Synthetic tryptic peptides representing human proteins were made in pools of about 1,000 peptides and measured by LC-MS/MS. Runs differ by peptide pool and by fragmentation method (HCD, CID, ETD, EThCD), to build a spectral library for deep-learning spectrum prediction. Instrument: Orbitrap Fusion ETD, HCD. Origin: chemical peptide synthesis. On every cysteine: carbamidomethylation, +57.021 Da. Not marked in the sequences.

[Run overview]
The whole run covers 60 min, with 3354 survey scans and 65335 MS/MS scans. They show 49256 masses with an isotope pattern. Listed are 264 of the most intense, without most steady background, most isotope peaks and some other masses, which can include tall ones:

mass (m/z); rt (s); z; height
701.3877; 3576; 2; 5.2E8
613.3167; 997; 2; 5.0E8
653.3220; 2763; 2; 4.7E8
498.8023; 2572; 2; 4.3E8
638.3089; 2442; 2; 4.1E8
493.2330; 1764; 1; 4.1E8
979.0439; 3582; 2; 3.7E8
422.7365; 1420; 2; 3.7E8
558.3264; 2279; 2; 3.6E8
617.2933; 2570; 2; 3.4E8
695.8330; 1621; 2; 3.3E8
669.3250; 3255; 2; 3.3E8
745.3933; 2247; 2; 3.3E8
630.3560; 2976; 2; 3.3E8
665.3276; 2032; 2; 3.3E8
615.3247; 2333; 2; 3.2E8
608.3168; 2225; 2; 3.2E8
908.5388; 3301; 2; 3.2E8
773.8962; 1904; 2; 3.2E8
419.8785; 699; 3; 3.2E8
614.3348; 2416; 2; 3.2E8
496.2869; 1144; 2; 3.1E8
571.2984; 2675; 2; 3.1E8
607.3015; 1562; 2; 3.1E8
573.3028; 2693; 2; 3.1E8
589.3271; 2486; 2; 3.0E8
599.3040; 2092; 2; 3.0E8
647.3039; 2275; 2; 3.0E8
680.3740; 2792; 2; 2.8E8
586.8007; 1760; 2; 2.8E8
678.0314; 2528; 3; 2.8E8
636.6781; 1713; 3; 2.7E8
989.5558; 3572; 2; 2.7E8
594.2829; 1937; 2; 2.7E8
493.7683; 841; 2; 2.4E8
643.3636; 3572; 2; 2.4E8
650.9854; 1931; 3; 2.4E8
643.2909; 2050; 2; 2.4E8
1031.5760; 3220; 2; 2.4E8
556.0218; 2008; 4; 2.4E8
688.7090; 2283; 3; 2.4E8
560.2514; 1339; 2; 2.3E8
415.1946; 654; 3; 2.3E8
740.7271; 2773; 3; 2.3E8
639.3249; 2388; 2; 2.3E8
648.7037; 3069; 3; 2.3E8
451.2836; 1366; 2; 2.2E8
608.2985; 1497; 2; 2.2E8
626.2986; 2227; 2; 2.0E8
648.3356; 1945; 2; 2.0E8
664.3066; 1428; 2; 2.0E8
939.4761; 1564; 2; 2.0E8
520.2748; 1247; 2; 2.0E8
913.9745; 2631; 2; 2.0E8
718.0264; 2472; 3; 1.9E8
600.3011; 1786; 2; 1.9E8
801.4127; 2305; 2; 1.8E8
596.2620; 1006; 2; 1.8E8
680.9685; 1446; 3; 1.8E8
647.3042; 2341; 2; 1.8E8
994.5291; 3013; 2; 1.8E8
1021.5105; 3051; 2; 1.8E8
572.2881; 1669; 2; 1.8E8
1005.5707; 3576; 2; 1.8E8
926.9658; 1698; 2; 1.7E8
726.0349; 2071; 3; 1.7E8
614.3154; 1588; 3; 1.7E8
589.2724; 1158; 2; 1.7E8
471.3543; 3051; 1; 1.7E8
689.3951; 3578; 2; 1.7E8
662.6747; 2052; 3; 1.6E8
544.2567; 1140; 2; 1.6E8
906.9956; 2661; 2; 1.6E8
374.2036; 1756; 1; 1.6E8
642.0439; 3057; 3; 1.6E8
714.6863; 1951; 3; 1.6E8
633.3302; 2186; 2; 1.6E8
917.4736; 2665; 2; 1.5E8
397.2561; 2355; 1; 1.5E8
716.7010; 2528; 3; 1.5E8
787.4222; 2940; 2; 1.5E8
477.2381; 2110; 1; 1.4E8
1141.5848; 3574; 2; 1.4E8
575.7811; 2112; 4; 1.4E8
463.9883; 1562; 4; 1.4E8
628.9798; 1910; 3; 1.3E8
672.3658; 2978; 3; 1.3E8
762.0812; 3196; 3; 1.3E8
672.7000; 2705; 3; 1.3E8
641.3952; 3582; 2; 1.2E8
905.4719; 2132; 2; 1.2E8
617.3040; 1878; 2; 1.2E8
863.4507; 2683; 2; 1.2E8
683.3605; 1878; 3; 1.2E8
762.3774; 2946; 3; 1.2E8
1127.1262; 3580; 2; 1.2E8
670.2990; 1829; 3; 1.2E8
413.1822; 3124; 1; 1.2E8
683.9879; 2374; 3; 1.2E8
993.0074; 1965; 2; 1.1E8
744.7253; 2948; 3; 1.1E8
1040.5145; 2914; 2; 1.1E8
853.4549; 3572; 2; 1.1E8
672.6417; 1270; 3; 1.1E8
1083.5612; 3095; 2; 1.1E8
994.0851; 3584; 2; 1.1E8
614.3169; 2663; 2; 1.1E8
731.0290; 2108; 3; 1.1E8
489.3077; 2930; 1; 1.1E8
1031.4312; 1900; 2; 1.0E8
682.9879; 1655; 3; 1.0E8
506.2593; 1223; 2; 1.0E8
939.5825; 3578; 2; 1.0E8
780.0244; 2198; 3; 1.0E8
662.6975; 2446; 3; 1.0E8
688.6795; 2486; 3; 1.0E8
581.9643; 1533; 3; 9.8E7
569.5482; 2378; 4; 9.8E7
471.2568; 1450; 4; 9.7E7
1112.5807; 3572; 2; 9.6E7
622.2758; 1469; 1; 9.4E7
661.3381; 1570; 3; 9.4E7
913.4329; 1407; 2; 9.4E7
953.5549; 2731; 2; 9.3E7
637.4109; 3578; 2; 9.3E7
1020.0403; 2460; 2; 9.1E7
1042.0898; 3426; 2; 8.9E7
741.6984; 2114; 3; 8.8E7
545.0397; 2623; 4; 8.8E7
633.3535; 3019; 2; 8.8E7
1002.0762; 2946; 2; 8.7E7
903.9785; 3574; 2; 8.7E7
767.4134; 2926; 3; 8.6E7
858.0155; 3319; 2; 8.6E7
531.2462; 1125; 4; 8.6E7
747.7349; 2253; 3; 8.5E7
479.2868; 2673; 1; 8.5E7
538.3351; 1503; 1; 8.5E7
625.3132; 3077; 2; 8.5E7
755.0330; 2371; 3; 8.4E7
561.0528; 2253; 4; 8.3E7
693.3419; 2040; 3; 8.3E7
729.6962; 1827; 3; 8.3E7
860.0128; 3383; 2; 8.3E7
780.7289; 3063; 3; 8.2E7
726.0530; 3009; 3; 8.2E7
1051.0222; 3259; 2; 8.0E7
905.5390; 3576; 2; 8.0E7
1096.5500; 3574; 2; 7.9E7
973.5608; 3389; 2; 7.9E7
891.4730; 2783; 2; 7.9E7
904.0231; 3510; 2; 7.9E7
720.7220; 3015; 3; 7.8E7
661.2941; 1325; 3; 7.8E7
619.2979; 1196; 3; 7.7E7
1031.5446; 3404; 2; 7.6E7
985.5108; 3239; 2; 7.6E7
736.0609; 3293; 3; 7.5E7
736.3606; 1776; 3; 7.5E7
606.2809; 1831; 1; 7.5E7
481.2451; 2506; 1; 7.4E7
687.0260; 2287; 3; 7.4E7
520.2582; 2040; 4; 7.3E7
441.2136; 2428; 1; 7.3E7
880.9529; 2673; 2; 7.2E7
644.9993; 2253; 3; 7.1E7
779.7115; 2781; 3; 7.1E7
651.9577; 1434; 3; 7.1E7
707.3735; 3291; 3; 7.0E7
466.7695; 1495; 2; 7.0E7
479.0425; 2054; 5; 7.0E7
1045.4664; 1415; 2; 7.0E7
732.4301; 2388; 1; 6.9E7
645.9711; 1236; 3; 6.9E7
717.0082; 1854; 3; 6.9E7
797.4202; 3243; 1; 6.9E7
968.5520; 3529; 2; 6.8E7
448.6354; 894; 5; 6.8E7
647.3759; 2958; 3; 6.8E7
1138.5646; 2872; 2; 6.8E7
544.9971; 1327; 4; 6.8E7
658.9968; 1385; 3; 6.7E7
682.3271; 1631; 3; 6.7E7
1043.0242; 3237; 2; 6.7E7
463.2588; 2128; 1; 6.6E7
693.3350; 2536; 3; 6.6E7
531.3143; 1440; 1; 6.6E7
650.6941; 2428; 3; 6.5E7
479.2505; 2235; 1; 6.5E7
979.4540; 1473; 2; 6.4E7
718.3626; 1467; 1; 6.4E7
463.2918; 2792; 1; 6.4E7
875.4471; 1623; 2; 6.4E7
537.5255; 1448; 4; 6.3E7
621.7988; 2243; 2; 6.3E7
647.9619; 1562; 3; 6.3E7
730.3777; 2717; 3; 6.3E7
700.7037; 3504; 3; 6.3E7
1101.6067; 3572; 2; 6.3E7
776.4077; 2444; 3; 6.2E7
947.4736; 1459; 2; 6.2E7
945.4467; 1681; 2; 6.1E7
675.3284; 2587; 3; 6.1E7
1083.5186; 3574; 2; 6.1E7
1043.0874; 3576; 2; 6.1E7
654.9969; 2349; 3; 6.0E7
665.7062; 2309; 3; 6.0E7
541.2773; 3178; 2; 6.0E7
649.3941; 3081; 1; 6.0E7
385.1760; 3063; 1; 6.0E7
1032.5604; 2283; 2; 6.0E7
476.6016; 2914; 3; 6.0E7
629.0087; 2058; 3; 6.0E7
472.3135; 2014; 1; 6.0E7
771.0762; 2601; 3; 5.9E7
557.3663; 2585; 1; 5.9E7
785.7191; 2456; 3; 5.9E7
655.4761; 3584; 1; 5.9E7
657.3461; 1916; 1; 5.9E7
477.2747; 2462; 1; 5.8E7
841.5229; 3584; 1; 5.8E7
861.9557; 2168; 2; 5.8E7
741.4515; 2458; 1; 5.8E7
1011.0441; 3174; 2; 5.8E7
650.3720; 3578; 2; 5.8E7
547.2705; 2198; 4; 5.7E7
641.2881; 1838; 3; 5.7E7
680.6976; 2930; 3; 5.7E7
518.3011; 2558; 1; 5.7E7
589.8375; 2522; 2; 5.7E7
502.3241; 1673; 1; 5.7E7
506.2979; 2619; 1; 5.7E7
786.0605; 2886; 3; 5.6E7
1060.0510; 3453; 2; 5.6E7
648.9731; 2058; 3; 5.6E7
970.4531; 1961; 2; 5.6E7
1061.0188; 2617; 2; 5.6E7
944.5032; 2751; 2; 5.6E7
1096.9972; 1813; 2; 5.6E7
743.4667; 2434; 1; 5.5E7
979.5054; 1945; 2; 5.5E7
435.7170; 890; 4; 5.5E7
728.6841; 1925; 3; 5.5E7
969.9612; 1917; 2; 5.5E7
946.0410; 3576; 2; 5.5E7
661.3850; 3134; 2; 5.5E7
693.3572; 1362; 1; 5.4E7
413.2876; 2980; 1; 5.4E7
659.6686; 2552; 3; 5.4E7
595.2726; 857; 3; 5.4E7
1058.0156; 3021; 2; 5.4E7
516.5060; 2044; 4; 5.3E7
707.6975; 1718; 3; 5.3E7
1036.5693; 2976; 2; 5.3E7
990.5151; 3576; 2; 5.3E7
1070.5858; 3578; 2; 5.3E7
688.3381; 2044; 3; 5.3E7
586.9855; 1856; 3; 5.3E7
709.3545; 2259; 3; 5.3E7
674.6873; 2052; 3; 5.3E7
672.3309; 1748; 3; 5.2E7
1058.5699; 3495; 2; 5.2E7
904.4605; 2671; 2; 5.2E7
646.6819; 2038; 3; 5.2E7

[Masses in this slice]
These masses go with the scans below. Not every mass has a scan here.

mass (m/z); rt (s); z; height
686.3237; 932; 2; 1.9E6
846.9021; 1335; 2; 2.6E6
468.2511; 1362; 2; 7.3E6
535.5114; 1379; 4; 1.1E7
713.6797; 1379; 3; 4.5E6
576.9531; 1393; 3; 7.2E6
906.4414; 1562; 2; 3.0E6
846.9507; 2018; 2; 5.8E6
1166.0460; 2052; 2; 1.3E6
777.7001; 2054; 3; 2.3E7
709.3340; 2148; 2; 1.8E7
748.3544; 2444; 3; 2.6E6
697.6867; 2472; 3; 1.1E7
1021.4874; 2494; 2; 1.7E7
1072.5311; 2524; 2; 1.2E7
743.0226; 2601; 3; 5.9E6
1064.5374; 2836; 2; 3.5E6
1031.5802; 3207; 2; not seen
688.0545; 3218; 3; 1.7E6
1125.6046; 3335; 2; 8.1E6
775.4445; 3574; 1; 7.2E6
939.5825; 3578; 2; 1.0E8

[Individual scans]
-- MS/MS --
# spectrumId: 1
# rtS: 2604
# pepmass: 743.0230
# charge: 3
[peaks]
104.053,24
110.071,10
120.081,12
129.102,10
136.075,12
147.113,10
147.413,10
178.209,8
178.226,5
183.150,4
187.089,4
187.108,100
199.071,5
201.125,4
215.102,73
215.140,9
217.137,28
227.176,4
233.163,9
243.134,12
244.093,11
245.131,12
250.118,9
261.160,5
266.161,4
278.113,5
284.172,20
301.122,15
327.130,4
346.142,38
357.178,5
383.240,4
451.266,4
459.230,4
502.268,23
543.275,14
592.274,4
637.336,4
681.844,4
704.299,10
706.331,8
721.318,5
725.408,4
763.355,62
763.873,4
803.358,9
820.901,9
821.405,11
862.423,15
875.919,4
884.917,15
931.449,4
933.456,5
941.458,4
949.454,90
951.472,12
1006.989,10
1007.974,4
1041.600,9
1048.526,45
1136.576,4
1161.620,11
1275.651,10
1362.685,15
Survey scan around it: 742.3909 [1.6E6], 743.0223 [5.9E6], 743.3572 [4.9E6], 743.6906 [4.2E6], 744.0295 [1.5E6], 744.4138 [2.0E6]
Peptide: DVMLENYSNLVSVGYCVHK, 99%
Peaks accounted for: 104.053 (imm M) | 110.071 (imm H) | 129.102 (y1-H2O+) | 136.075 (imm Y) | 147.113 (y1+) | 187.108 (a2+) | 215.102 (b2+) | 215.140 (int. LE-CO) | 217.137 (int. ML-CO) | 243.134 (int. LE) | 244.093 (int. EN) | 245.131 (int. ML) | 250.118 (int. NY-CO) | 266.161 (y2-H2O+) | 278.113 (int. NY) | 284.172 (y2+) | 346.142 (b3+) | 357.178 (int. LEN) | 383.240 (y3+) | 459.230 (b4+) | 543.275 (y4+) | 681.844 (y12++) | 706.331 (y5+) | 763.355 (y6+) | 862.423 (y7+) | 875.919 (y15-H2O++) | 884.917 (y15++) | 931.449 (y8-H2O+) | 941.458 (y16++) | 949.454 (y8+) | 1006.989 (y17++) | 1048.526 (y9+) | 1161.620 (y10+) | 1275.651 (y11+) | 1362.685 (y12+)

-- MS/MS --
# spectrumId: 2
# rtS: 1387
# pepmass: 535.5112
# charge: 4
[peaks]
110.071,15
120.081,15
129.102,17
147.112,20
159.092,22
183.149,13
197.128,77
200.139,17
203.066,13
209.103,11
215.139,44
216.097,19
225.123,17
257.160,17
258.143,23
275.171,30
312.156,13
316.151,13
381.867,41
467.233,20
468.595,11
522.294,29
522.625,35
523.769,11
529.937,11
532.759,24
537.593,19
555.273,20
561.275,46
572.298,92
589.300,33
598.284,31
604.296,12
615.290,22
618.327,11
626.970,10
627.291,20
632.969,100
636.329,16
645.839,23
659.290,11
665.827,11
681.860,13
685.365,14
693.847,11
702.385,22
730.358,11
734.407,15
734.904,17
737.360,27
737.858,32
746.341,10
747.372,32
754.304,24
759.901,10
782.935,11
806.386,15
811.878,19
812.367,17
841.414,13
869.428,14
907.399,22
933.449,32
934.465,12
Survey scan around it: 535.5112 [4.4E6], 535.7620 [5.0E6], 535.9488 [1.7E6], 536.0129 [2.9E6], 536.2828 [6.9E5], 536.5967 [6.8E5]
Peptide: ELSQAHSDGAPLWNSRDQK, 99%
Peaks accounted for: 110.071 (imm H) | 129.102 (y1-H2O+) | 147.112 (y1+) | 159.092 (imm W) | 203.066 (int. SD) | 209.103 (int. AH) | 215.139 (a2+) | 216.097 (int. SQ) | 225.123 (b2-H2O+) | 257.160 (y2-H2O+) | 258.143 (y2-NH3+) | 275.171 (y2+) | 312.156 (b3-H2O+) | 381.867 (y9+++) | 467.233 (y7++) | 523.769 (y8++) | 537.593 (y14+++) | 561.275 (y15+++) | 572.298 (y9++) | 632.969 (y17+++) | 636.329 (y11++) | 693.847 (y12++) | 730.358 (y6-NH3+) | 737.360 (y13++) | 737.858 (y13++ isotope) | 747.372 (y6+) | 841.414 (y15++) | 907.399 (b9-H2O+) | 933.449 (y7+) | 934.465 (y7+ isotope)

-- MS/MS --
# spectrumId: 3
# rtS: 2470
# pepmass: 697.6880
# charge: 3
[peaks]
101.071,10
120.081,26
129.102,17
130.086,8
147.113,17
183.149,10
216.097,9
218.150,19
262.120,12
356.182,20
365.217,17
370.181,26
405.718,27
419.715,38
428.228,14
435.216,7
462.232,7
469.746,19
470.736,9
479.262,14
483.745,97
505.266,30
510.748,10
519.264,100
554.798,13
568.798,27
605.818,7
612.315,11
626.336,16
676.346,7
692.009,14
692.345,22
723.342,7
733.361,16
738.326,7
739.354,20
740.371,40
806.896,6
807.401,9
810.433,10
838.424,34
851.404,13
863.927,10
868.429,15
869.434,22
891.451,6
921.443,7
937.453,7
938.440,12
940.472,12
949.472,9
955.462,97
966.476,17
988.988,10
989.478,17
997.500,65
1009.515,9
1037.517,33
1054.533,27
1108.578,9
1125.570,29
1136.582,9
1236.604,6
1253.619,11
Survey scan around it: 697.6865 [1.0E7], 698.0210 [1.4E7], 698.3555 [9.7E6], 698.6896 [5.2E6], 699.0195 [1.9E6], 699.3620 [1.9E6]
Peptide: unassigned

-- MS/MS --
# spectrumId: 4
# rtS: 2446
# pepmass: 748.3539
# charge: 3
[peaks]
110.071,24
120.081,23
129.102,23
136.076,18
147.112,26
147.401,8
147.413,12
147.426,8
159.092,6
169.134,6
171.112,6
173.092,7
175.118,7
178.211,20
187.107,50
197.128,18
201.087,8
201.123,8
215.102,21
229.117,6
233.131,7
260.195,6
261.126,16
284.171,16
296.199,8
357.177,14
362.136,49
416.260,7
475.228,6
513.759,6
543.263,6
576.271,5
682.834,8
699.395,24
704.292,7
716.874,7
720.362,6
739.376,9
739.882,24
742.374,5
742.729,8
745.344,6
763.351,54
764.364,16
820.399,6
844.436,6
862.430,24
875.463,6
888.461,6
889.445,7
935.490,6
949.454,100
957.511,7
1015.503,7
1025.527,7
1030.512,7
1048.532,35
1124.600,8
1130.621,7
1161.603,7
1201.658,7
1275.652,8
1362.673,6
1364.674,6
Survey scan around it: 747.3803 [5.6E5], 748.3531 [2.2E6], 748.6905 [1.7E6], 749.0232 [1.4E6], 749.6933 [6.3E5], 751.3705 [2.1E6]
Compared with scan 1, the neutral mass is about 15.99 Da heavier. Shared peaks include that scan's y4+, y6+, y7+, y8+, y9+, y10+, y11+ and y12+. Moved by the same mass: scan 1's b3+ to 362.136, b4+ to 475.228.
Peptide: DVM[+15.9949]LENYSNLVSVGYCVHK, 99%
Peaks accounted for: 110.071 (imm H) | 129.102 (y1-H2O+) | 136.076 (imm Y) | 147.112 (y1+) | 187.107 (a2+) | 215.102 (b2+) | 233.131 (int. M[+15.9949]L-CO) | 261.126 (int. M[+15.9949]L) | 284.171 (y2+) | 357.177 (int. LEN) | 362.136 (b3+) | 475.228 (b4+) | 543.263 (y4+) | 763.351 (y6+) | 764.364 (y6+ isotope) | 820.399 (y14++) | 862.430 (y7+) | 949.454 (y8+) | 1030.512 (y9-H2O+) | 1048.532 (y9+) | 1161.603 (y10+) | 1275.652 (y11+) | 1362.673 (y12+)

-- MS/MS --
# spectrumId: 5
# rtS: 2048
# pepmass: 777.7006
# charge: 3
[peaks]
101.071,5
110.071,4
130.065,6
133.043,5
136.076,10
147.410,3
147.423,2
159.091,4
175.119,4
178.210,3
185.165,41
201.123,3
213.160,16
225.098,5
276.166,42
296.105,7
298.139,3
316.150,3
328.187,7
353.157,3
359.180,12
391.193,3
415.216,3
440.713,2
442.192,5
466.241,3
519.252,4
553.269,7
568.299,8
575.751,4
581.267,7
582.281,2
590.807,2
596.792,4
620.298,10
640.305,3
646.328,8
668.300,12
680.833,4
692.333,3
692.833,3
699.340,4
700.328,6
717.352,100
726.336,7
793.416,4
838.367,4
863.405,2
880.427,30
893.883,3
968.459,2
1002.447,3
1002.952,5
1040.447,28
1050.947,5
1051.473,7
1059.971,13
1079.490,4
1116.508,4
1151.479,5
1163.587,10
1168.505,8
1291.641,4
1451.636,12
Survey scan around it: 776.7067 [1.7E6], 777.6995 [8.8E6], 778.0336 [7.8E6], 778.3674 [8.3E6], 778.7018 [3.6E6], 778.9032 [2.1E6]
Peptide: VLDSLQHSPWQCYPTQDTR, 99%
Peaks accounted for: 101.071 (imm Q) | 110.071 (imm H) | 133.043 (imm C(cam)) | 136.076 (imm Y) | 159.091 (imm W) | 175.119 (y1+) | 185.165 (a2+) | 201.123 (int. SL) | 213.160 (b2+) | 225.098 (int. HS) | 276.166 (y2+) | 298.139 (int. LDS-H2O) | 316.150 (int. LDS) | 328.187 (b3+) | 353.157 (int. QHS) | 359.180 (y6++) | 391.193 (y3+) | 415.216 (b4+) | 442.192 (int. PTQD) | 466.241 (int. SLQH) | 519.252 (y4+) | 575.751 (y9-H2O++) | 620.298 (y5+) | 646.328 (b11++) | 699.340 (y6-H2O+) | 700.328 (y6-NH3+) | 717.352 (y6+) | 726.336 (b12++) | 793.416 (b7+) | 838.367 (y13++) | 893.883 (y14-NH3++) | 1002.447 (y16++) | 1002.952 (y16++ isotope) | 1040.447 (y8+) | 1059.971 (y17++) | 1116.508 (y18++) | 1151.479 (y9-NH3+) | 1163.587 (b10+) | 1168.505 (y9+) | 1291.641 (b11+)

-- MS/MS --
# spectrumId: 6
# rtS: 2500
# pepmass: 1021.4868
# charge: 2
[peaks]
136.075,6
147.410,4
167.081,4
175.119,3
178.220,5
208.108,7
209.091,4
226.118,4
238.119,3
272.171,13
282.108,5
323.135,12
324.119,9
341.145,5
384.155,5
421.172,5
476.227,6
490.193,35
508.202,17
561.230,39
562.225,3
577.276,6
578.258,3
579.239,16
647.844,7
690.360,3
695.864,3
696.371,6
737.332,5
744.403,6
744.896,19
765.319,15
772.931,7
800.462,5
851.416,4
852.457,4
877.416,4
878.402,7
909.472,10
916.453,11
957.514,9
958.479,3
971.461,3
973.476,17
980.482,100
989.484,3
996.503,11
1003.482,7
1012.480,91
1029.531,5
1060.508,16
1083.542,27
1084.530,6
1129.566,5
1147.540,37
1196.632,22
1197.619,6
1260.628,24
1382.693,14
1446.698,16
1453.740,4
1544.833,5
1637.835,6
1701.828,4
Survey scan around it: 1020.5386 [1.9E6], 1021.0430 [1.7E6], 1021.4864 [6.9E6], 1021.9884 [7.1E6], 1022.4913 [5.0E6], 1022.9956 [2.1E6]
Peptide: QPDPSAWLSSGPELTGM[+15.9949]PR, 99%
Peaks accounted for: 175.119 (y1+) | 208.108 (b2-H2O+) | 209.091 (b2-NH3+) | 226.118 (b2+) | 272.171 (y2+) | 323.135 (b3-H2O+) | 324.119 (b3-NH3+) | 341.145 (b3+) | 421.172 (b4-NH3+) | 476.227 (y4+) | 508.202 (b5-NH3+) | 577.276 (y5+) | 578.258 (b6-H2O+) | 579.239 (b6-NH3+) | 690.360 (y6+) | 765.319 (b7-NH3+) | 851.416 (y16++) | 852.457 (y8-CH4SO+) | 877.416 (b8-H2O+) | 878.402 (b8-NH3+) | 909.472 (y9-CH4SO+) | 916.453 (y8+) | 973.476 (y9+) | 989.484 (precursor-CH4SO++) | 996.503 (y10-CH4SO+) | 1012.480 (precursor-H2O++) | 1060.508 (y10+) | 1083.542 (y11-CH4SO+) | 1084.530 (y11-CH4SO+ isotope) | 1147.540 (y11+) | 1196.632 (y12-CH4SO+) | 1197.619 (y12-CH4SO+ isotope) | 1260.628 (y12+) | 1382.693 (y13-CH4SO+) | 1446.698 (y13+) | 1453.740 (y14-CH4SO+) | 1637.835 (y16-CH4SO+) | 1701.828 (y16+)

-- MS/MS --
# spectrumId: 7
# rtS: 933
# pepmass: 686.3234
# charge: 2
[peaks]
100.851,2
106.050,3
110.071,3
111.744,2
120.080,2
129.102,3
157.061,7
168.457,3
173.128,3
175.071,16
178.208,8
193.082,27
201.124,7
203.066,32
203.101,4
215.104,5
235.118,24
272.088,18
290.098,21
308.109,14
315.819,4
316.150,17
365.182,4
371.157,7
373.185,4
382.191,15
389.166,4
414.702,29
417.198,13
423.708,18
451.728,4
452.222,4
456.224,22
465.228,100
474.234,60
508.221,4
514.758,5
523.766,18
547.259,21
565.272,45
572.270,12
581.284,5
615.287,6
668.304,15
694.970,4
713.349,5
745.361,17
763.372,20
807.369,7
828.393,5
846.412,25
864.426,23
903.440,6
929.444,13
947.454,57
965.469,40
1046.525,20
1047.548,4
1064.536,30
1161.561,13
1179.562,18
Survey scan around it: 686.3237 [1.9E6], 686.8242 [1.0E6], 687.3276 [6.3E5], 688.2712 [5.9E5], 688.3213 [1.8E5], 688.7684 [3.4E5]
Peptide: HPATGTPTTTVDSS, 95%
Peaks accounted for: 106.050 (y1+) | 110.071 (imm H) | 173.128 (int. TV-CO) | 175.071 (y2-H2O+) | 193.082 (y2+) | 201.124 (int. TV) | 203.066 (int. DS) | 203.101 (int. TT) | 215.104 (int. VD) | 235.118 (b2+) | 290.098 (y3-H2O+) | 308.109 (y3+) | 316.150 (int. TVD) | 373.185 (b8-H2O++) | 382.191 (b8++) | 389.166 (y4-H2O+) | 417.198 (int. TTVD) | 423.708 (b9-H2O++) | 474.234 (b10-H2O++) | 508.221 (y5+) | 523.766 (b11-H2O++) | 547.259 (b6-H2O+) | 565.272 (b6+) | 581.284 (b12-H2O++) | 745.361 (b8-H2O+) | 763.372 (b8+) | 807.369 (y8+) | 846.412 (b9-H2O+) | 864.426 (b9+) | 947.454 (b10-H2O+) | 965.469 (b10+) | 1046.525 (b11-H2O+) | 1064.536 (b11+) | 1161.561 (b12-H2O+) | 1179.562 (b12+)

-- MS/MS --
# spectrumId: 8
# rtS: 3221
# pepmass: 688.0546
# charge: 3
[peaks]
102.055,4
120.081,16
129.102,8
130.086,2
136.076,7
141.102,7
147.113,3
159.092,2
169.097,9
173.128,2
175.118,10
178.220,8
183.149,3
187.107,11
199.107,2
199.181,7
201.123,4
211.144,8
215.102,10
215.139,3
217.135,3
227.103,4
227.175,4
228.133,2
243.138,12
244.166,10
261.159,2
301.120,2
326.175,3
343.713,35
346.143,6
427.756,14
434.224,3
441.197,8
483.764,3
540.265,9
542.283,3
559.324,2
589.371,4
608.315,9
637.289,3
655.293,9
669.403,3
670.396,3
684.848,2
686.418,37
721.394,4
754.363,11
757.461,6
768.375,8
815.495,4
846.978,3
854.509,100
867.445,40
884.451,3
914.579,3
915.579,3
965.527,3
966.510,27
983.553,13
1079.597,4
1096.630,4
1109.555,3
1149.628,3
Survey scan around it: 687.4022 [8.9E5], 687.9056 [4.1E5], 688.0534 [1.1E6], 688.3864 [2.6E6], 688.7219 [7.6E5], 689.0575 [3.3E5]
Peptide: VPLDDVDLVLEPAPTSILR, 98%
Peaks accounted for: 102.055 (imm E) | 141.102 (int. PA-CO) | 169.097 (int. PA) | 173.128 (int. SI-CO) | 175.118 (y1+) | 183.149 (int. PL-CO) | 187.107 (int. DV-CO) | 199.107 (int. PT) | 199.181 (int. IL-CO) | 201.123 (int. SI) | 211.144 (int. PL) | 215.102 (int. DV) | 215.139 (int. LE-CO) | 227.103 (int. EP) | 227.175 (int. IL) | 243.138 (int. LE) | 326.175 (int. PLD) | 343.713 (y6++) | 427.756 (y8++) | 441.197 (int. PLDD) | 483.764 (y9-NH3++) | 540.265 (b5+) | 589.371 (y5+) | 655.293 (int. PLDDVD) | 686.418 (y6+) | 754.363 (b7+) | 757.461 (y7+) | 854.509 (y8+) | 867.445 (b8+) | 966.510 (b9+) | 983.553 (y9+) | 1079.597 (b10+) | 1096.630 (y10+)

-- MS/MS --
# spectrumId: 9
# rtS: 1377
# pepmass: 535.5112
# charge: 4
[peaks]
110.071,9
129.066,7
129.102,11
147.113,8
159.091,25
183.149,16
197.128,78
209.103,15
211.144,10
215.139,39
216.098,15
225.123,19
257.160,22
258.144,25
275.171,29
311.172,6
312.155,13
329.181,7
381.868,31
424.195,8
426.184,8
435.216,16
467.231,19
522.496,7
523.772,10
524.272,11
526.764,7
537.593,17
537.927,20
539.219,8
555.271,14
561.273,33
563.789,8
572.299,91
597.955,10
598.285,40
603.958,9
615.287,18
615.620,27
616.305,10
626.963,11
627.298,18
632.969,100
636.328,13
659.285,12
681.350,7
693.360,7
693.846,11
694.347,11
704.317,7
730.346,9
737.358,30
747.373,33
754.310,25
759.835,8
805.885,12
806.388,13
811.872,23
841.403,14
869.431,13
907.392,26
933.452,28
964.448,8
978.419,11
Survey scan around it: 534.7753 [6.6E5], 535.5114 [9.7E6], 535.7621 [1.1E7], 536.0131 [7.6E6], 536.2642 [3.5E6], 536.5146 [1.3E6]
Same precursor as scan 2 and at about the same time. The peaks in common include that scan's y9+++, y11++, y12++, y13++, y14+++, y15++, y15+++ and y17+++.
Peptide: ELSQAHSDGAPLWNSRDQK, 99%
Peaks accounted for: 110.071 (imm H) | 129.066 (int. GA) | 129.102 (y1-H2O+) | 147.113 (y1+) | 159.091 (imm W) | 183.149 (int. PL-CO) | 209.103 (int. AH) | 211.144 (int. PL) | 215.139 (a2+) | 216.098 (int. SQ) | 225.123 (b2-H2O+) | 257.160 (y2-H2O+) | 258.144 (y2-NH3+) | 275.171 (y2+) | 311.172 (int. LSQ-H2O) | 312.155 (b3-H2O+) | 329.181 (int. LSQ) | 381.868 (y9+++) | 424.195 (int. SQAH) | 426.184 (b8-NH3++) | 467.231 (y7++) | 523.772 (y8++) | 524.272 (y8++ isotope) | 537.593 (y14+++) | 537.927 (y14+++ isotope) | 561.273 (y15+++) | 563.789 (y9-NH3++) | 572.299 (y9++) | 603.958 (y16+++) | 616.305 (y5-NH3+) | 632.969 (y17+++) | 636.328 (y11++) | 693.846 (y12++) | 694.347 (y12++ isotope) | 730.346 (y6-NH3+) | 737.358 (y13++) | 747.373 (y6+) | 805.885 (y14++) | 806.388 (y14++ isotope) | 841.403 (y15++) | 907.392 (b9-H2O+) | 933.452 (y7+) | 978.419 (b10-H2O+)

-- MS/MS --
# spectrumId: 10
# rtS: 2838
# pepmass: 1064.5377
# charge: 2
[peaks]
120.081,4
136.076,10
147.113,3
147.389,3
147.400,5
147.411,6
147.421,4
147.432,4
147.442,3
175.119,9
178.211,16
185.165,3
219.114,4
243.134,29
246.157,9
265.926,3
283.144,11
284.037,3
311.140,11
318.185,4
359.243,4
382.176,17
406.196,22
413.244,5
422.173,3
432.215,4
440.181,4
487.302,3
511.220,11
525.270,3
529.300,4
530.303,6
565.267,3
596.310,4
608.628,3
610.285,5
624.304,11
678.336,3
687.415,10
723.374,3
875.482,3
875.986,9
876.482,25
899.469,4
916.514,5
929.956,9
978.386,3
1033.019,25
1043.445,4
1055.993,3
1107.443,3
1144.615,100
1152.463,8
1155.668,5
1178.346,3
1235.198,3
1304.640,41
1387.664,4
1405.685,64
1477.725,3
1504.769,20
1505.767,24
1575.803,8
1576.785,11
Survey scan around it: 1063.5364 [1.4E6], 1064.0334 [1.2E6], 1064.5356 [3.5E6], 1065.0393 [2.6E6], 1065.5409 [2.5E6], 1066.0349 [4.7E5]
Peptide: LEYFAVTCPMTQSLQIAR, 99%
Peaks accounted for: 120.081 (imm F) | 136.076 (imm Y) | 175.119 (y1+) | 219.114 (int. FA) | 243.134 (b2+) | 246.157 (y2+) | 283.144 (int. YF-CO) | 311.140 (int. YF) | 318.185 (int. FAV) | 359.243 (y3+) | 382.176 (int. YFA) | 406.196 (b3+) | 422.173 (int. EYF-H2O) | 440.181 (int. EYF) | 487.302 (y4+) | 511.220 (int. EYFA) | 596.310 (a5+) | 624.304 (b5+) | 687.415 (y6+) | 723.374 (b6+) | 916.514 (y8+) | 1144.615 (y10+) | 1304.640 (y11+) | 1387.664 (y12-H2O+) | 1405.685 (y12+) | 1504.769 (y13+) | 1505.767 (y13+ isotope) | 1575.803 (y14+) | 1576.785 (y14+ isotope)

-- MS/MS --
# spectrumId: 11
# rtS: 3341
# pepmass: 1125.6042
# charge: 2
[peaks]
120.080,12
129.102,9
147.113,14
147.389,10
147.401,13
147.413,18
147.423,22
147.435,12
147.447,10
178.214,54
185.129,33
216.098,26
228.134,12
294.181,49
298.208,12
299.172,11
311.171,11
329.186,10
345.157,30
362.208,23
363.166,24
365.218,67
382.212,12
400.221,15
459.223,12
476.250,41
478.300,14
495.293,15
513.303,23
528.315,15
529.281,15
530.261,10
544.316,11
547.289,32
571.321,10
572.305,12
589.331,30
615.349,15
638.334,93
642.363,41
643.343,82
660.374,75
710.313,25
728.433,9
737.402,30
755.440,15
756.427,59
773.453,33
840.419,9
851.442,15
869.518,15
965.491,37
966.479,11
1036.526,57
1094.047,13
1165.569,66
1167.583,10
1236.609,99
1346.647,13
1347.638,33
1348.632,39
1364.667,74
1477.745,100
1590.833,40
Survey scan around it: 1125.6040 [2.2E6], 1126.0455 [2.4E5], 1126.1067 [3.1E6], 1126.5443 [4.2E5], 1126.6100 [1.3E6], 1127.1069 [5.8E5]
Peptide: LALNTFIIQAEANNVCIAFK, 99%
Peaks accounted for: 120.080 (imm F) | 129.102 (y1-H2O+) | 147.113 (y1+) | 185.129 (b2+) | 216.098 (int. NT) | 228.134 (int. LN) | 294.181 (y2+) | 299.172 (int. ALN) | 311.171 (int. LNT-H2O) | 329.186 (int. LNT) | 345.157 (int. CIA) | 362.208 (int. TFI) | 363.166 (int. NTF) | 365.218 (y3+) | 400.221 (int. ALNT) | 476.250 (int. LNTF) | 478.300 (y4+) | 495.293 (b5-H2O+) | 513.303 (b5+) | 638.334 (y5+) | 642.363 (b6-H2O+) | 643.343 (b6-NH3+) | 660.374 (b6+) | 737.402 (y6+) | 755.440 (b7-H2O+) | 756.427 (b7-NH3+) | 773.453 (b7+) | 851.442 (y7+) | 869.518 (b8-NH3+) | 965.491 (y8+) | 966.479 (y8+ isotope) | 1036.526 (y9+) | 1165.569 (y10+) | 1236.609 (y11+) | 1346.647 (y12-H2O+) | 1347.638 (y12-NH3+) | 1348.632 (y12-NH3+ isotope) | 1364.667 (y12+) | 1477.745 (y13+) | 1590.833 (y14+)

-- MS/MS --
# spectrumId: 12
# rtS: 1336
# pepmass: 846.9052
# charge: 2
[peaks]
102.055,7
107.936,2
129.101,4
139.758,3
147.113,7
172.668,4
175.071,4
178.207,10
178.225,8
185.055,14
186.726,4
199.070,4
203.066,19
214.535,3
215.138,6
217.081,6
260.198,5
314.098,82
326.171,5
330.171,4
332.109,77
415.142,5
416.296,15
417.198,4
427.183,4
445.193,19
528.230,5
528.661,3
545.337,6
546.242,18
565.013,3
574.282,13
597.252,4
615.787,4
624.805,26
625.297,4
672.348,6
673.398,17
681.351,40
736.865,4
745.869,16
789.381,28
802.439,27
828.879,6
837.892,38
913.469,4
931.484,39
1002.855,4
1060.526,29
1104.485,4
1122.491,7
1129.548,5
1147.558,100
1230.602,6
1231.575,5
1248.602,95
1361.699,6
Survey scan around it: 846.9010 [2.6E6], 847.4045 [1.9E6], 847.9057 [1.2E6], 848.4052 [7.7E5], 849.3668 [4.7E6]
Peptide: DSELTSEEEQERLK, 90%
Peaks accounted for: 102.055 (imm E) | 129.101 (y1-H2O+) | 147.113 (y1+) | 175.071 (a2+) | 185.055 (b2-H2O+) | 199.070 (int. SE-H2O) | 203.066 (b2+) | 215.138 (int. LT) | 217.081 (int. SE) | 260.198 (y2+) | 314.098 (b3-H2O+) | 330.171 (int. SEL) | 332.109 (b3+) | 416.296 (y3+) | 417.198 (a4+) | 427.183 (b4-H2O+) | 445.193 (b4+) | 528.230 (b5-H2O+) | 545.337 (y4+) | 546.242 (b5+) | 574.282 (y9++) | 624.805 (y10++) | 625.297 (y10++ isotope) | 672.348 (y11-H2O++) | 673.398 (y5+) | 681.351 (y11++) | 736.865 (y12-H2O++) | 745.869 (y12++) | 789.381 (y13++) | 802.439 (y6+) | 837.892 (precursor-H2O++) | 913.469 (y7-H2O+) | 931.484 (y7+) | 1060.526 (y8+) | 1129.548 (y9-H2O+) | 1147.558 (y9+) | 1230.602 (y10-H2O+) | 1231.575 (y10-NH3+) | 1248.602 (y10+) | 1361.699 (y11+)

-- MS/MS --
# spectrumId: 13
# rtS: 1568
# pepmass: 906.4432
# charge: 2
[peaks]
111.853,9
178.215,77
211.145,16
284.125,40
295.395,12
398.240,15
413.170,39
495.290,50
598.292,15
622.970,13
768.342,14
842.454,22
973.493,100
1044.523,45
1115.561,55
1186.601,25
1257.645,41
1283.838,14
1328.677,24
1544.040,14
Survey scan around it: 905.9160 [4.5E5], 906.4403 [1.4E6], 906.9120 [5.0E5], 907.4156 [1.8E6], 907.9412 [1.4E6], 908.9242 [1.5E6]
Peptide: GPEEAAAAAAPCNISVQR, 90%
Peaks accounted for: 284.125 (b3+) | 413.170 (b4+) | 768.342 (b9+) | 973.493 (y8+) | 1044.523 (y9+) | 1115.561 (y10+) | 1186.601 (y11+) | 1257.645 (y12+) | 1328.677 (y13+)

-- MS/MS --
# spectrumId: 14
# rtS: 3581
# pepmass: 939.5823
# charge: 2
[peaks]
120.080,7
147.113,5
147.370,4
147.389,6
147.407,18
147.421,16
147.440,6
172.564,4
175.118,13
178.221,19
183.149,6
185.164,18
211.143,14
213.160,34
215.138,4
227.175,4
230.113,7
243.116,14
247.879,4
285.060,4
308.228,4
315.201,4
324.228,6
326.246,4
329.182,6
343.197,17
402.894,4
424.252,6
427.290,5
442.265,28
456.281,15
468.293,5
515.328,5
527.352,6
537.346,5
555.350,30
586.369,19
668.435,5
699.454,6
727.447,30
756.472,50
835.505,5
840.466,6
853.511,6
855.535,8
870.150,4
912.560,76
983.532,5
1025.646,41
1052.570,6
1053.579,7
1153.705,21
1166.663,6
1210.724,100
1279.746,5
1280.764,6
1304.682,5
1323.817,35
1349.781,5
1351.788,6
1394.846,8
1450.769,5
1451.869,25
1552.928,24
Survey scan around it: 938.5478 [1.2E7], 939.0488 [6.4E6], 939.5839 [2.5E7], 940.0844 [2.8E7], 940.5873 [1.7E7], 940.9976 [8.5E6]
Peptide: VLITGALGQLGVGLANLLR, 99%
Peaks accounted for: 175.118 (y1+) | 185.164 (a2+) | 213.160 (b2+) | 215.138 (int. IT) | 227.175 (int. LI) | 230.113 (int. TGA) | 308.228 (b3-H2O+) | 326.246 (b3+) | 343.197 (int. ITGA) | 427.290 (b4+) | 515.328 (y4+) | 527.352 (a6+) | 537.346 (b6-H2O+) | 555.350 (b6+) | 586.369 (y5+) | 668.435 (b7+) | 699.454 (y6+) | 756.472 (y7+) | 835.505 (b9-H2O+) | 853.511 (b9+) | 855.535 (y8+) | 912.560 (y9+) | 1025.646 (y10+) | 1153.705 (y11+) | 1210.724 (y12+) | 1323.817 (y13+) | 1394.846 (y14+) | 1451.869 (y15+) | 1552.928 (y16+)

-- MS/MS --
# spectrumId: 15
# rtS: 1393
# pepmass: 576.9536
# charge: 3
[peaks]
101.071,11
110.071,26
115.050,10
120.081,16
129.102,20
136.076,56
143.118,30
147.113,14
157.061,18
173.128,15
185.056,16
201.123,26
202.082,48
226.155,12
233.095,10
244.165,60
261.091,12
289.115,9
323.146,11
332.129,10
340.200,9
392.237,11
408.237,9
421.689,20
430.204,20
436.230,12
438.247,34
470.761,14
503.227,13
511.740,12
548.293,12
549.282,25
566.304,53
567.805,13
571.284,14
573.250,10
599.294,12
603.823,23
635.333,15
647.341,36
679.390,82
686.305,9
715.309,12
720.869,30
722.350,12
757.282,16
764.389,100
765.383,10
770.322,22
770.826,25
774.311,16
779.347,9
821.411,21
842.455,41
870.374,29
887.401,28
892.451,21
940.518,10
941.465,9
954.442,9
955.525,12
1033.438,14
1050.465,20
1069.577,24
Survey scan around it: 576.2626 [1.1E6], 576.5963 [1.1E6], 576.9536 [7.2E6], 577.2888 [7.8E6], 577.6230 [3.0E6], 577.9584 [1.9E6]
Peptide: SNSFSHNLYLQGHPK, 99%
Peaks accounted for: 101.071 (imm Q) | 110.071 (imm H) | 120.081 (imm F) | 129.102 (y1-H2O+) | 136.076 (imm Y) | 147.113 (y1+) | 185.056 (b2-NH3+) | 202.082 (b2+) | 226.155 (y2-H2O+) | 244.165 (y2+) | 289.115 (b3+) | 323.146 (int. QGH) | 340.200 (y6++) | 436.230 (int. LQGH) | 438.247 (y4+) | 549.282 (y5-NH3+) | 566.304 (y5+) | 571.284 (precursor-NH3+++) | 603.823 (y10++) | 647.341 (y11++) | 679.390 (y6+) | 720.869 (y12++) | 764.389 (y13++) | 774.311 (b7+) | 821.411 (y14++) | 842.455 (y7+) | 870.374 (b8-NH3+) | 887.401 (b8+) | 1033.438 (b9-NH3+) | 1050.465 (b9+) | 1069.577 (y9+)

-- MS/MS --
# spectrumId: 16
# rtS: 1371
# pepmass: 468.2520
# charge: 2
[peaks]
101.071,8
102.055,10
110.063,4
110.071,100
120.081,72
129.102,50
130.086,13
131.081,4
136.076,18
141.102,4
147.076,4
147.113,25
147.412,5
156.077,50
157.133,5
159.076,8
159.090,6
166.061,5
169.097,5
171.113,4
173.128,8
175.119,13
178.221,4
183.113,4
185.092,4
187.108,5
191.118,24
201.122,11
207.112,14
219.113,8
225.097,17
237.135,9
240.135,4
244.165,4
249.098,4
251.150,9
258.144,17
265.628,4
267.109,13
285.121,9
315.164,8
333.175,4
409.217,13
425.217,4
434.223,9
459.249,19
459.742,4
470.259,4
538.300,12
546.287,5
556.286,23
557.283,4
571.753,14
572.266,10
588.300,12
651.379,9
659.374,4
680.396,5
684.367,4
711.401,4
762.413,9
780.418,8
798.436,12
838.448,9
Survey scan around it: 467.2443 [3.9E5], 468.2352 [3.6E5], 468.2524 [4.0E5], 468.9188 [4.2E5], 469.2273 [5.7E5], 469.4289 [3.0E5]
Peptide: HSSLLIEH, 99%
Peaks accounted for: 102.055 (imm E) | 110.071 (imm H) | 156.077 (y1+) | 225.097 (b2+) | 267.109 (y2-H2O+) | 285.121 (y2+) | 425.217 (b4+) | 459.249 (precursor-H2O++) | 459.742 (precursor-NH3++) | 538.300 (b5+) | 651.379 (b6+) | 711.401 (y6+) | 762.413 (b7-H2O+) | 780.418 (b7+) | 798.436 (y7+)

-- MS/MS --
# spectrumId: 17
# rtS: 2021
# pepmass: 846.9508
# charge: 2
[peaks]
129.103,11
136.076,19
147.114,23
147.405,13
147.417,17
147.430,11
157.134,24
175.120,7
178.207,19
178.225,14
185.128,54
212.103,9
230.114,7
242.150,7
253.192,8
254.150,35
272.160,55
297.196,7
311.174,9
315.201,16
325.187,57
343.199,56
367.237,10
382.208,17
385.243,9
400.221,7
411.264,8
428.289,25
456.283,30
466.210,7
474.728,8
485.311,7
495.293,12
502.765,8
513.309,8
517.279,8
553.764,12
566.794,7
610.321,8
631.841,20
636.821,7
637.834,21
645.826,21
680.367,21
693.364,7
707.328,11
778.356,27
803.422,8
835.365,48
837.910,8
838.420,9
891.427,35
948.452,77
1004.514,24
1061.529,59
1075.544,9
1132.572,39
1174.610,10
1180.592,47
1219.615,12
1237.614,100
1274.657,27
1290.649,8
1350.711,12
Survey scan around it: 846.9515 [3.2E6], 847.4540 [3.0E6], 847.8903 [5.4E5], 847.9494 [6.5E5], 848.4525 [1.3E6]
Peptide: LASALGPSQEQHAILAS, 90%
Peaks accounted for: 157.134 (a2+) | 185.128 (b2+) | 212.103 (int. ASA-H2O) | 230.114 (int. ASA) | 242.150 (int. ALG) | 254.150 (b3-H2O+) | 272.160 (b3+) | 315.201 (a4+) | 325.187 (b4-H2O+) | 343.199 (b4+) | 385.243 (y4-H2O+) | 428.289 (a5+) | 456.283 (b5+) | 466.210 (int. EQHA) | 485.311 (a6+) | 495.293 (b6-H2O+) | 513.309 (b6+) | 610.321 (b12++) | 636.821 (b13-H2O++) | 645.826 (b13++) | 693.364 (b14-H2O++) | 838.420 (precursor-NH3++) | 1180.592 (y11+) | 1219.615 (b12+) | 1237.614 (y12+) | 1290.649 (b13+) | 1350.711 (y13+)

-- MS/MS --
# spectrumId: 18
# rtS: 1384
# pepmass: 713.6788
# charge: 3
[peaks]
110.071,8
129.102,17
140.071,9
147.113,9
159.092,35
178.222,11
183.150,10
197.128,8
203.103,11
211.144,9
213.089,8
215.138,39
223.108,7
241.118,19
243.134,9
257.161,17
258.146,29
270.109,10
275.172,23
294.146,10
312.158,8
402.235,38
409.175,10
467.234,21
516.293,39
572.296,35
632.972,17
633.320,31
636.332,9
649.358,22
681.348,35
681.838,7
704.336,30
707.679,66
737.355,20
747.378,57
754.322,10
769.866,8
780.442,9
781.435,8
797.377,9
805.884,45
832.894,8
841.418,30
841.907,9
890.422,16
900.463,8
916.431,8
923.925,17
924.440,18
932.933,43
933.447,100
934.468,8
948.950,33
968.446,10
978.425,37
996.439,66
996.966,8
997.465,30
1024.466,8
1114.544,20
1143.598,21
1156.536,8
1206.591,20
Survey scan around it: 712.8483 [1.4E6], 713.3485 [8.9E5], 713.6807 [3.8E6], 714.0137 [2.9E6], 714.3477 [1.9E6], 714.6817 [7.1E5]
Same neutral mass as scan 2, at another charge and at about the same time. Shared peaks include that scan's y6+, y7+, y7++, y9++, y11++, y13++, y15++ and y17+++.
Peptide: ELSQAHSDGAPLWNSRDQK, 99%
Peaks accounted for: 110.071 (imm H) | 129.102 (y1-H2O+) | 147.113 (y1+) | 159.092 (imm W) | 183.150 (int. PL-CO) | 211.144 (int. PL) | 215.138 (a2+) | 243.134 (b2+) | 257.161 (y2-H2O+) | 258.146 (y2-NH3+) | 275.172 (y2+) | 312.158 (b3-H2O+) | 467.234 (y7++) | 572.296 (y9++) | 632.972 (y17+++) | 633.320 (y5+) | 636.332 (y11++) | 707.679 (precursor-H2O+++) | 737.355 (y13++) | 747.378 (y6+) | 797.377 (b15++) | 805.884 (y14++) | 832.894 (y15-NH3++) | 841.418 (y15++) | 841.907 (y15++ isotope) | 916.431 (y7-NH3+) | 923.925 (b17-H2O++) | 924.440 (b17-NH3++) | 932.933 (b17++) | 933.447 (y7+) | 948.950 (y17++) | 968.446 (a10+) | 978.425 (b10-H2O+) | 996.439 (b10+) | 996.966 (b18++) | 1143.598 (y9+) | 1206.591 (b12+)

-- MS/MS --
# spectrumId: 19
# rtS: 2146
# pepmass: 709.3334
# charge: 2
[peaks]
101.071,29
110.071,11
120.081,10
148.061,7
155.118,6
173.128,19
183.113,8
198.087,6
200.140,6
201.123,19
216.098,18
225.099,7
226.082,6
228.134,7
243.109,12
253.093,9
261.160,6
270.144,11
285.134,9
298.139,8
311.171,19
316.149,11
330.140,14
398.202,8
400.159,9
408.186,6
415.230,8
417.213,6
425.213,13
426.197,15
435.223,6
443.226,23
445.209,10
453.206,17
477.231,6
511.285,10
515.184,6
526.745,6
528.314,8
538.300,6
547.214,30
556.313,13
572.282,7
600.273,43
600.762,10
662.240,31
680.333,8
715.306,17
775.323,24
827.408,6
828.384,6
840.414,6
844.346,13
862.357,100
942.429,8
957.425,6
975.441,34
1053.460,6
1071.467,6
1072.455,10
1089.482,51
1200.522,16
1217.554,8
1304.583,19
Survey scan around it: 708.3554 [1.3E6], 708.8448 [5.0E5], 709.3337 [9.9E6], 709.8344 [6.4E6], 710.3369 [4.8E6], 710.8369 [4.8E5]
Peptide: LSQNLSLDHFDE, 99%
Peaks accounted for: 101.071 (imm Q) | 110.071 (imm H) | 120.081 (imm F) | 148.061 (y1+) | 173.128 (a2+) | 183.113 (b2-H2O+) | 198.087 (int. SQ-H2O) | 200.140 (int. NL-CO) | 201.123 (b2+) | 216.098 (int. SQ) | 225.099 (int. DH-CO) | 228.134 (int. NL) | 243.109 (int. QN) | 253.093 (int. DH) | 285.134 (int. HF) | 298.139 (int. SLD-H2O) | 311.171 (b3-H2O+) | 316.149 (int. SLD) | 330.140 (int. SQN) | 400.159 (int. DHF) | 415.230 (a4+) | 425.213 (b4-H2O+) | 426.197 (b4-NH3+) | 443.226 (b4+) | 453.206 (int. SLDH) | 515.184 (int. DHFD) | 528.314 (a5+) | 538.300 (b5-H2O+) | 547.214 (y4+) | 556.313 (b5+) | 600.273 (y10-H2O++) | 600.762 (y10-NH3++) | 662.240 (y5+) | 775.323 (y6+) | 844.346 (y7-H2O+) | 862.357 (y7+) | 957.425 (y8-H2O+) | 975.441 (y8+) | 1071.467 (y9-H2O+) | 1072.455 (y9-NH3+) | 1089.482 (y9+) | 1200.522 (y10-NH3+) | 1217.554 (y10+) | 1304.583 (y11+)

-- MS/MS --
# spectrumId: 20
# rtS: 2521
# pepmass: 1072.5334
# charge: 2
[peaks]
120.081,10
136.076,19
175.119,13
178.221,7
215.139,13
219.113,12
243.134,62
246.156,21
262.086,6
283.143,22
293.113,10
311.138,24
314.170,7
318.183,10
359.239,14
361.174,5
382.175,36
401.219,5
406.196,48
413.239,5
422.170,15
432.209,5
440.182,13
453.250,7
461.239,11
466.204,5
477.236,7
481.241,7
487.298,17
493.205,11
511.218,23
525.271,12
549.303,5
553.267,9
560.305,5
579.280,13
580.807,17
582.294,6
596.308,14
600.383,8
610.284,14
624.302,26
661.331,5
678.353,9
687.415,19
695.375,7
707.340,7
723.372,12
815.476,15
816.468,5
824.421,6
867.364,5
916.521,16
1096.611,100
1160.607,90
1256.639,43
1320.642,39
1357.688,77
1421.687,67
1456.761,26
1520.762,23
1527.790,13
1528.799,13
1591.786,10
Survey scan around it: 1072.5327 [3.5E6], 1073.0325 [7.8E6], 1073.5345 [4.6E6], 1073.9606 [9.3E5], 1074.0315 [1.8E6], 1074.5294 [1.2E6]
Relative to scan 10, the neutral mass is about 15.99 Da heavier. The peaks in common include scan 10's b5+, b6+, y1+, y2+, y3+, y4+, y6+ and y8+. Shifted by that mass: scan 10's y10+ to 1160.607, y11+ to 1320.642, y12+ to 1421.687, y13+ to 1520.762, y14+ to 1591.786.
Peptide: LEYFAVTCPM[+15.9949]TQSLQIAR, 99%
Peaks accounted for: 120.081 (imm F) | 136.076 (imm Y) | 175.119 (y1+) | 215.139 (a2+) | 219.113 (int. FA) | 243.134 (b2+) | 246.156 (y2+) | 262.086 (int. TC) | 283.143 (int. YF-CO) | 293.113 (int. EY) | 311.138 (int. YF) | 318.183 (int. FAV) | 359.239 (y3+) | 382.175 (int. YFA) | 406.196 (b3+) | 422.170 (int. EYF-H2O) | 440.182 (int. EYF) | 481.241 (int. YFAV) | 487.298 (y4+) | 511.218 (int. EYFA) | 525.271 (a4+) | 553.267 (b4+) | 580.807 (y10++) | 596.308 (a5+) | 600.383 (y5+) | 624.302 (b5+) | 687.415 (y6+) | 695.375 (a6+) | 723.372 (b6+) | 815.476 (y7+) | 816.468 (y7+ isotope) | 824.421 (b7+) | 916.521 (y8+) | 1096.611 (y10-CH4SO+) | 1160.607 (y10+) | 1256.639 (y11-CH4SO+) | 1320.642 (y11+) | 1357.688 (y12-CH4SO+) | 1421.687 (y12+) | 1456.761 (y13-CH4SO+) | 1520.762 (y13+) | 1527.790 (y14-CH4SO+) | 1528.799 (y14-CH4SO+ isotope) | 1591.786 (y14+)

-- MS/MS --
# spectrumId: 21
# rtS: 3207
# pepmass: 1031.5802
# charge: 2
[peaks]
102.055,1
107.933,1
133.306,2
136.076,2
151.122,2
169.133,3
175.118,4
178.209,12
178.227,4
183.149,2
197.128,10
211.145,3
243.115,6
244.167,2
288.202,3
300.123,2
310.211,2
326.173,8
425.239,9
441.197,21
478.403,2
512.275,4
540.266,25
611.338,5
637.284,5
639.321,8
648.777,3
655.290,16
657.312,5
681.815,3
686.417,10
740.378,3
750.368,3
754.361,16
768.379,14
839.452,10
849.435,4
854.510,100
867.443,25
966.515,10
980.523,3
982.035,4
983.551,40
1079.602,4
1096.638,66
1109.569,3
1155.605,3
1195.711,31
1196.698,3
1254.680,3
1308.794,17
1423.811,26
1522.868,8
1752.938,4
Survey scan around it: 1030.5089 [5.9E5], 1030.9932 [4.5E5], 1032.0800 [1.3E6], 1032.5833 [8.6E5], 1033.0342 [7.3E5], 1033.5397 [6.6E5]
The same neutral mass as scan 8, in a different charge state and at about the same time. The peaks in common include that scan's b8+, b9+, b10+, y1+, y6+, y8+, y9+ and y10+.
Peptide: VPLDDVDLVLEPAPTSILR, 99%
Peaks accounted for: 102.055 (imm E) | 169.133 (a2+) | 175.118 (y1+) | 183.149 (int. PL-CO) | 197.128 (b2+) | 211.145 (int. PL) | 288.202 (y2+) | 310.211 (b3+) | 326.173 (int. PLD) | 425.239 (b4+) | 441.197 (int. PLDD) | 512.275 (a5+) | 540.266 (b5+) | 655.290 (int. PLDDVD) | 686.417 (y6+) | 754.361 (b7+) | 839.452 (a8+) | 849.435 (b8-H2O+) | 854.510 (y8+) | 867.443 (b8+) | 966.515 (b9+) | 982.035 (y18++) | 983.551 (y9+) | 1079.602 (b10+) | 1096.638 (y10+) | 1195.711 (y11+) | 1196.698 (y11+ isotope) | 1308.794 (y12+) | 1423.811 (y13+) | 1522.868 (y14+) | 1752.938 (y16+)

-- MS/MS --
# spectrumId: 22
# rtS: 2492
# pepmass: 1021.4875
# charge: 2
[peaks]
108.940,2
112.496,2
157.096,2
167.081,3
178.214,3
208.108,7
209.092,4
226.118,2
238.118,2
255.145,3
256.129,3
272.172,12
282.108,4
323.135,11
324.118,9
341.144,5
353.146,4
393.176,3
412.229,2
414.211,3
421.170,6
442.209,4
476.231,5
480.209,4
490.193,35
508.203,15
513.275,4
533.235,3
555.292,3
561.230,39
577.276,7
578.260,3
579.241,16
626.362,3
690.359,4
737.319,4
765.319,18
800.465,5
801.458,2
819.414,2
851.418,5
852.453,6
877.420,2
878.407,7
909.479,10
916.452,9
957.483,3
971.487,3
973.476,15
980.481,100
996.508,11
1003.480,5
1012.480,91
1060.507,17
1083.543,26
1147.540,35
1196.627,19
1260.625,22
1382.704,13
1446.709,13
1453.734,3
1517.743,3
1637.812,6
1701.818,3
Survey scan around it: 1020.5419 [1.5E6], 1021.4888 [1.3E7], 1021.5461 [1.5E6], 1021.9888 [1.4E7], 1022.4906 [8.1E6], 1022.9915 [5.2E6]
The same precursor as scan 6 and at about the same time. The peaks in common include that scan's y8+, y9+, y10+, y11+, y12+, y13+, y16+ and y16++.
Peptide: QPDPSAWLSSGPELTGM[+15.9949]PR, 99%
Peaks accounted for: 208.108 (b2-H2O+) | 209.092 (b2-NH3+) | 226.118 (b2+) | 238.118 (int. PSA-H2O) | 255.145 (y2-NH3+) | 256.129 (int. PSA) | 272.172 (y2+) | 323.135 (b3-H2O+) | 324.118 (b3-NH3+) | 341.144 (b3+) | 412.229 (y4-CH4SO+) | 421.170 (b4-NH3+) | 442.209 (int. PSAW) | 476.231 (y4+) | 508.203 (b5-NH3+) | 513.275 (y5-CH4SO+) | 555.292 (int. PSAWL) | 577.276 (y5+) | 578.260 (b6-H2O+) | 579.241 (b6-NH3+) | 626.362 (y6-CH4SO+) | 690.359 (y6+) | 765.319 (b7-NH3+) | 819.414 (y16-CH4SO++) | 851.418 (y16++) | 852.453 (y8-CH4SO+) | 877.420 (b8-H2O+) | 878.407 (b8-NH3+) | 909.479 (y9-CH4SO+) | 916.452 (y8+) | 973.476 (y9+) | 996.508 (y10-CH4SO+) | 1012.480 (precursor-H2O++) | 1060.507 (y10+) | 1083.543 (y11-CH4SO+) | 1147.540 (y11+) | 1196.627 (y12-CH4SO+) | 1260.625 (y12+) | 1382.704 (y13-CH4SO+) | 1446.709 (y13+) | 1453.734 (y14-CH4SO+) | 1517.743 (y14+) | 1637.812 (y16-CH4SO+) | 1701.818 (y16+)

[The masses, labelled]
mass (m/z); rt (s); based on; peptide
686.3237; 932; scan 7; HPATGTPTTTVDSS
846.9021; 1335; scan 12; DSELTSEEEQERLK
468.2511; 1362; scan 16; HSSLLIEH
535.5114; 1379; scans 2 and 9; ELSQAHSDGAPLWNSRDQK
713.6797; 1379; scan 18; ELSQAHSDGAPLWNSRDQK
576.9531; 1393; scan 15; SNSFSHNLYLQGHPK
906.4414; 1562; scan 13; GPEEAAAAAAPCNISVQR
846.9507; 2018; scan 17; LASALGPSQEQHAILAS
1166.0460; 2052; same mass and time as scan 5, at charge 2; VLDSLQHSPWQCYPTQDTR
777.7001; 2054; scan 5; VLDSLQHSPWQCYPTQDTR
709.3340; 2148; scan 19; LSQNLSLDHFDE
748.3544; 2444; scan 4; DVM[+15.9949]LENYSNLVSVGYCVHK
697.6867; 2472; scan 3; not assigned
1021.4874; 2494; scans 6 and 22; QPDPSAWLSSGPELTGM[+15.9949]PR
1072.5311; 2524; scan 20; LEYFAVTCPM[+15.9949]TQSLQIAR
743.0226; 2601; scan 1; DVMLENYSNLVSVGYCVHK
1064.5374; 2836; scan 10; LEYFAVTCPMTQSLQIAR
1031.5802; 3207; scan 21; VPLDDVDLVLEPAPTSILR
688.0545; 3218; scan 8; VPLDDVDLVLEPAPTSILR
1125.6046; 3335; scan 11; LALNTFIIQAEANNVCIAFK
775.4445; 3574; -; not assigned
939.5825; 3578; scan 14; VLITGALGQLGVGLANLLR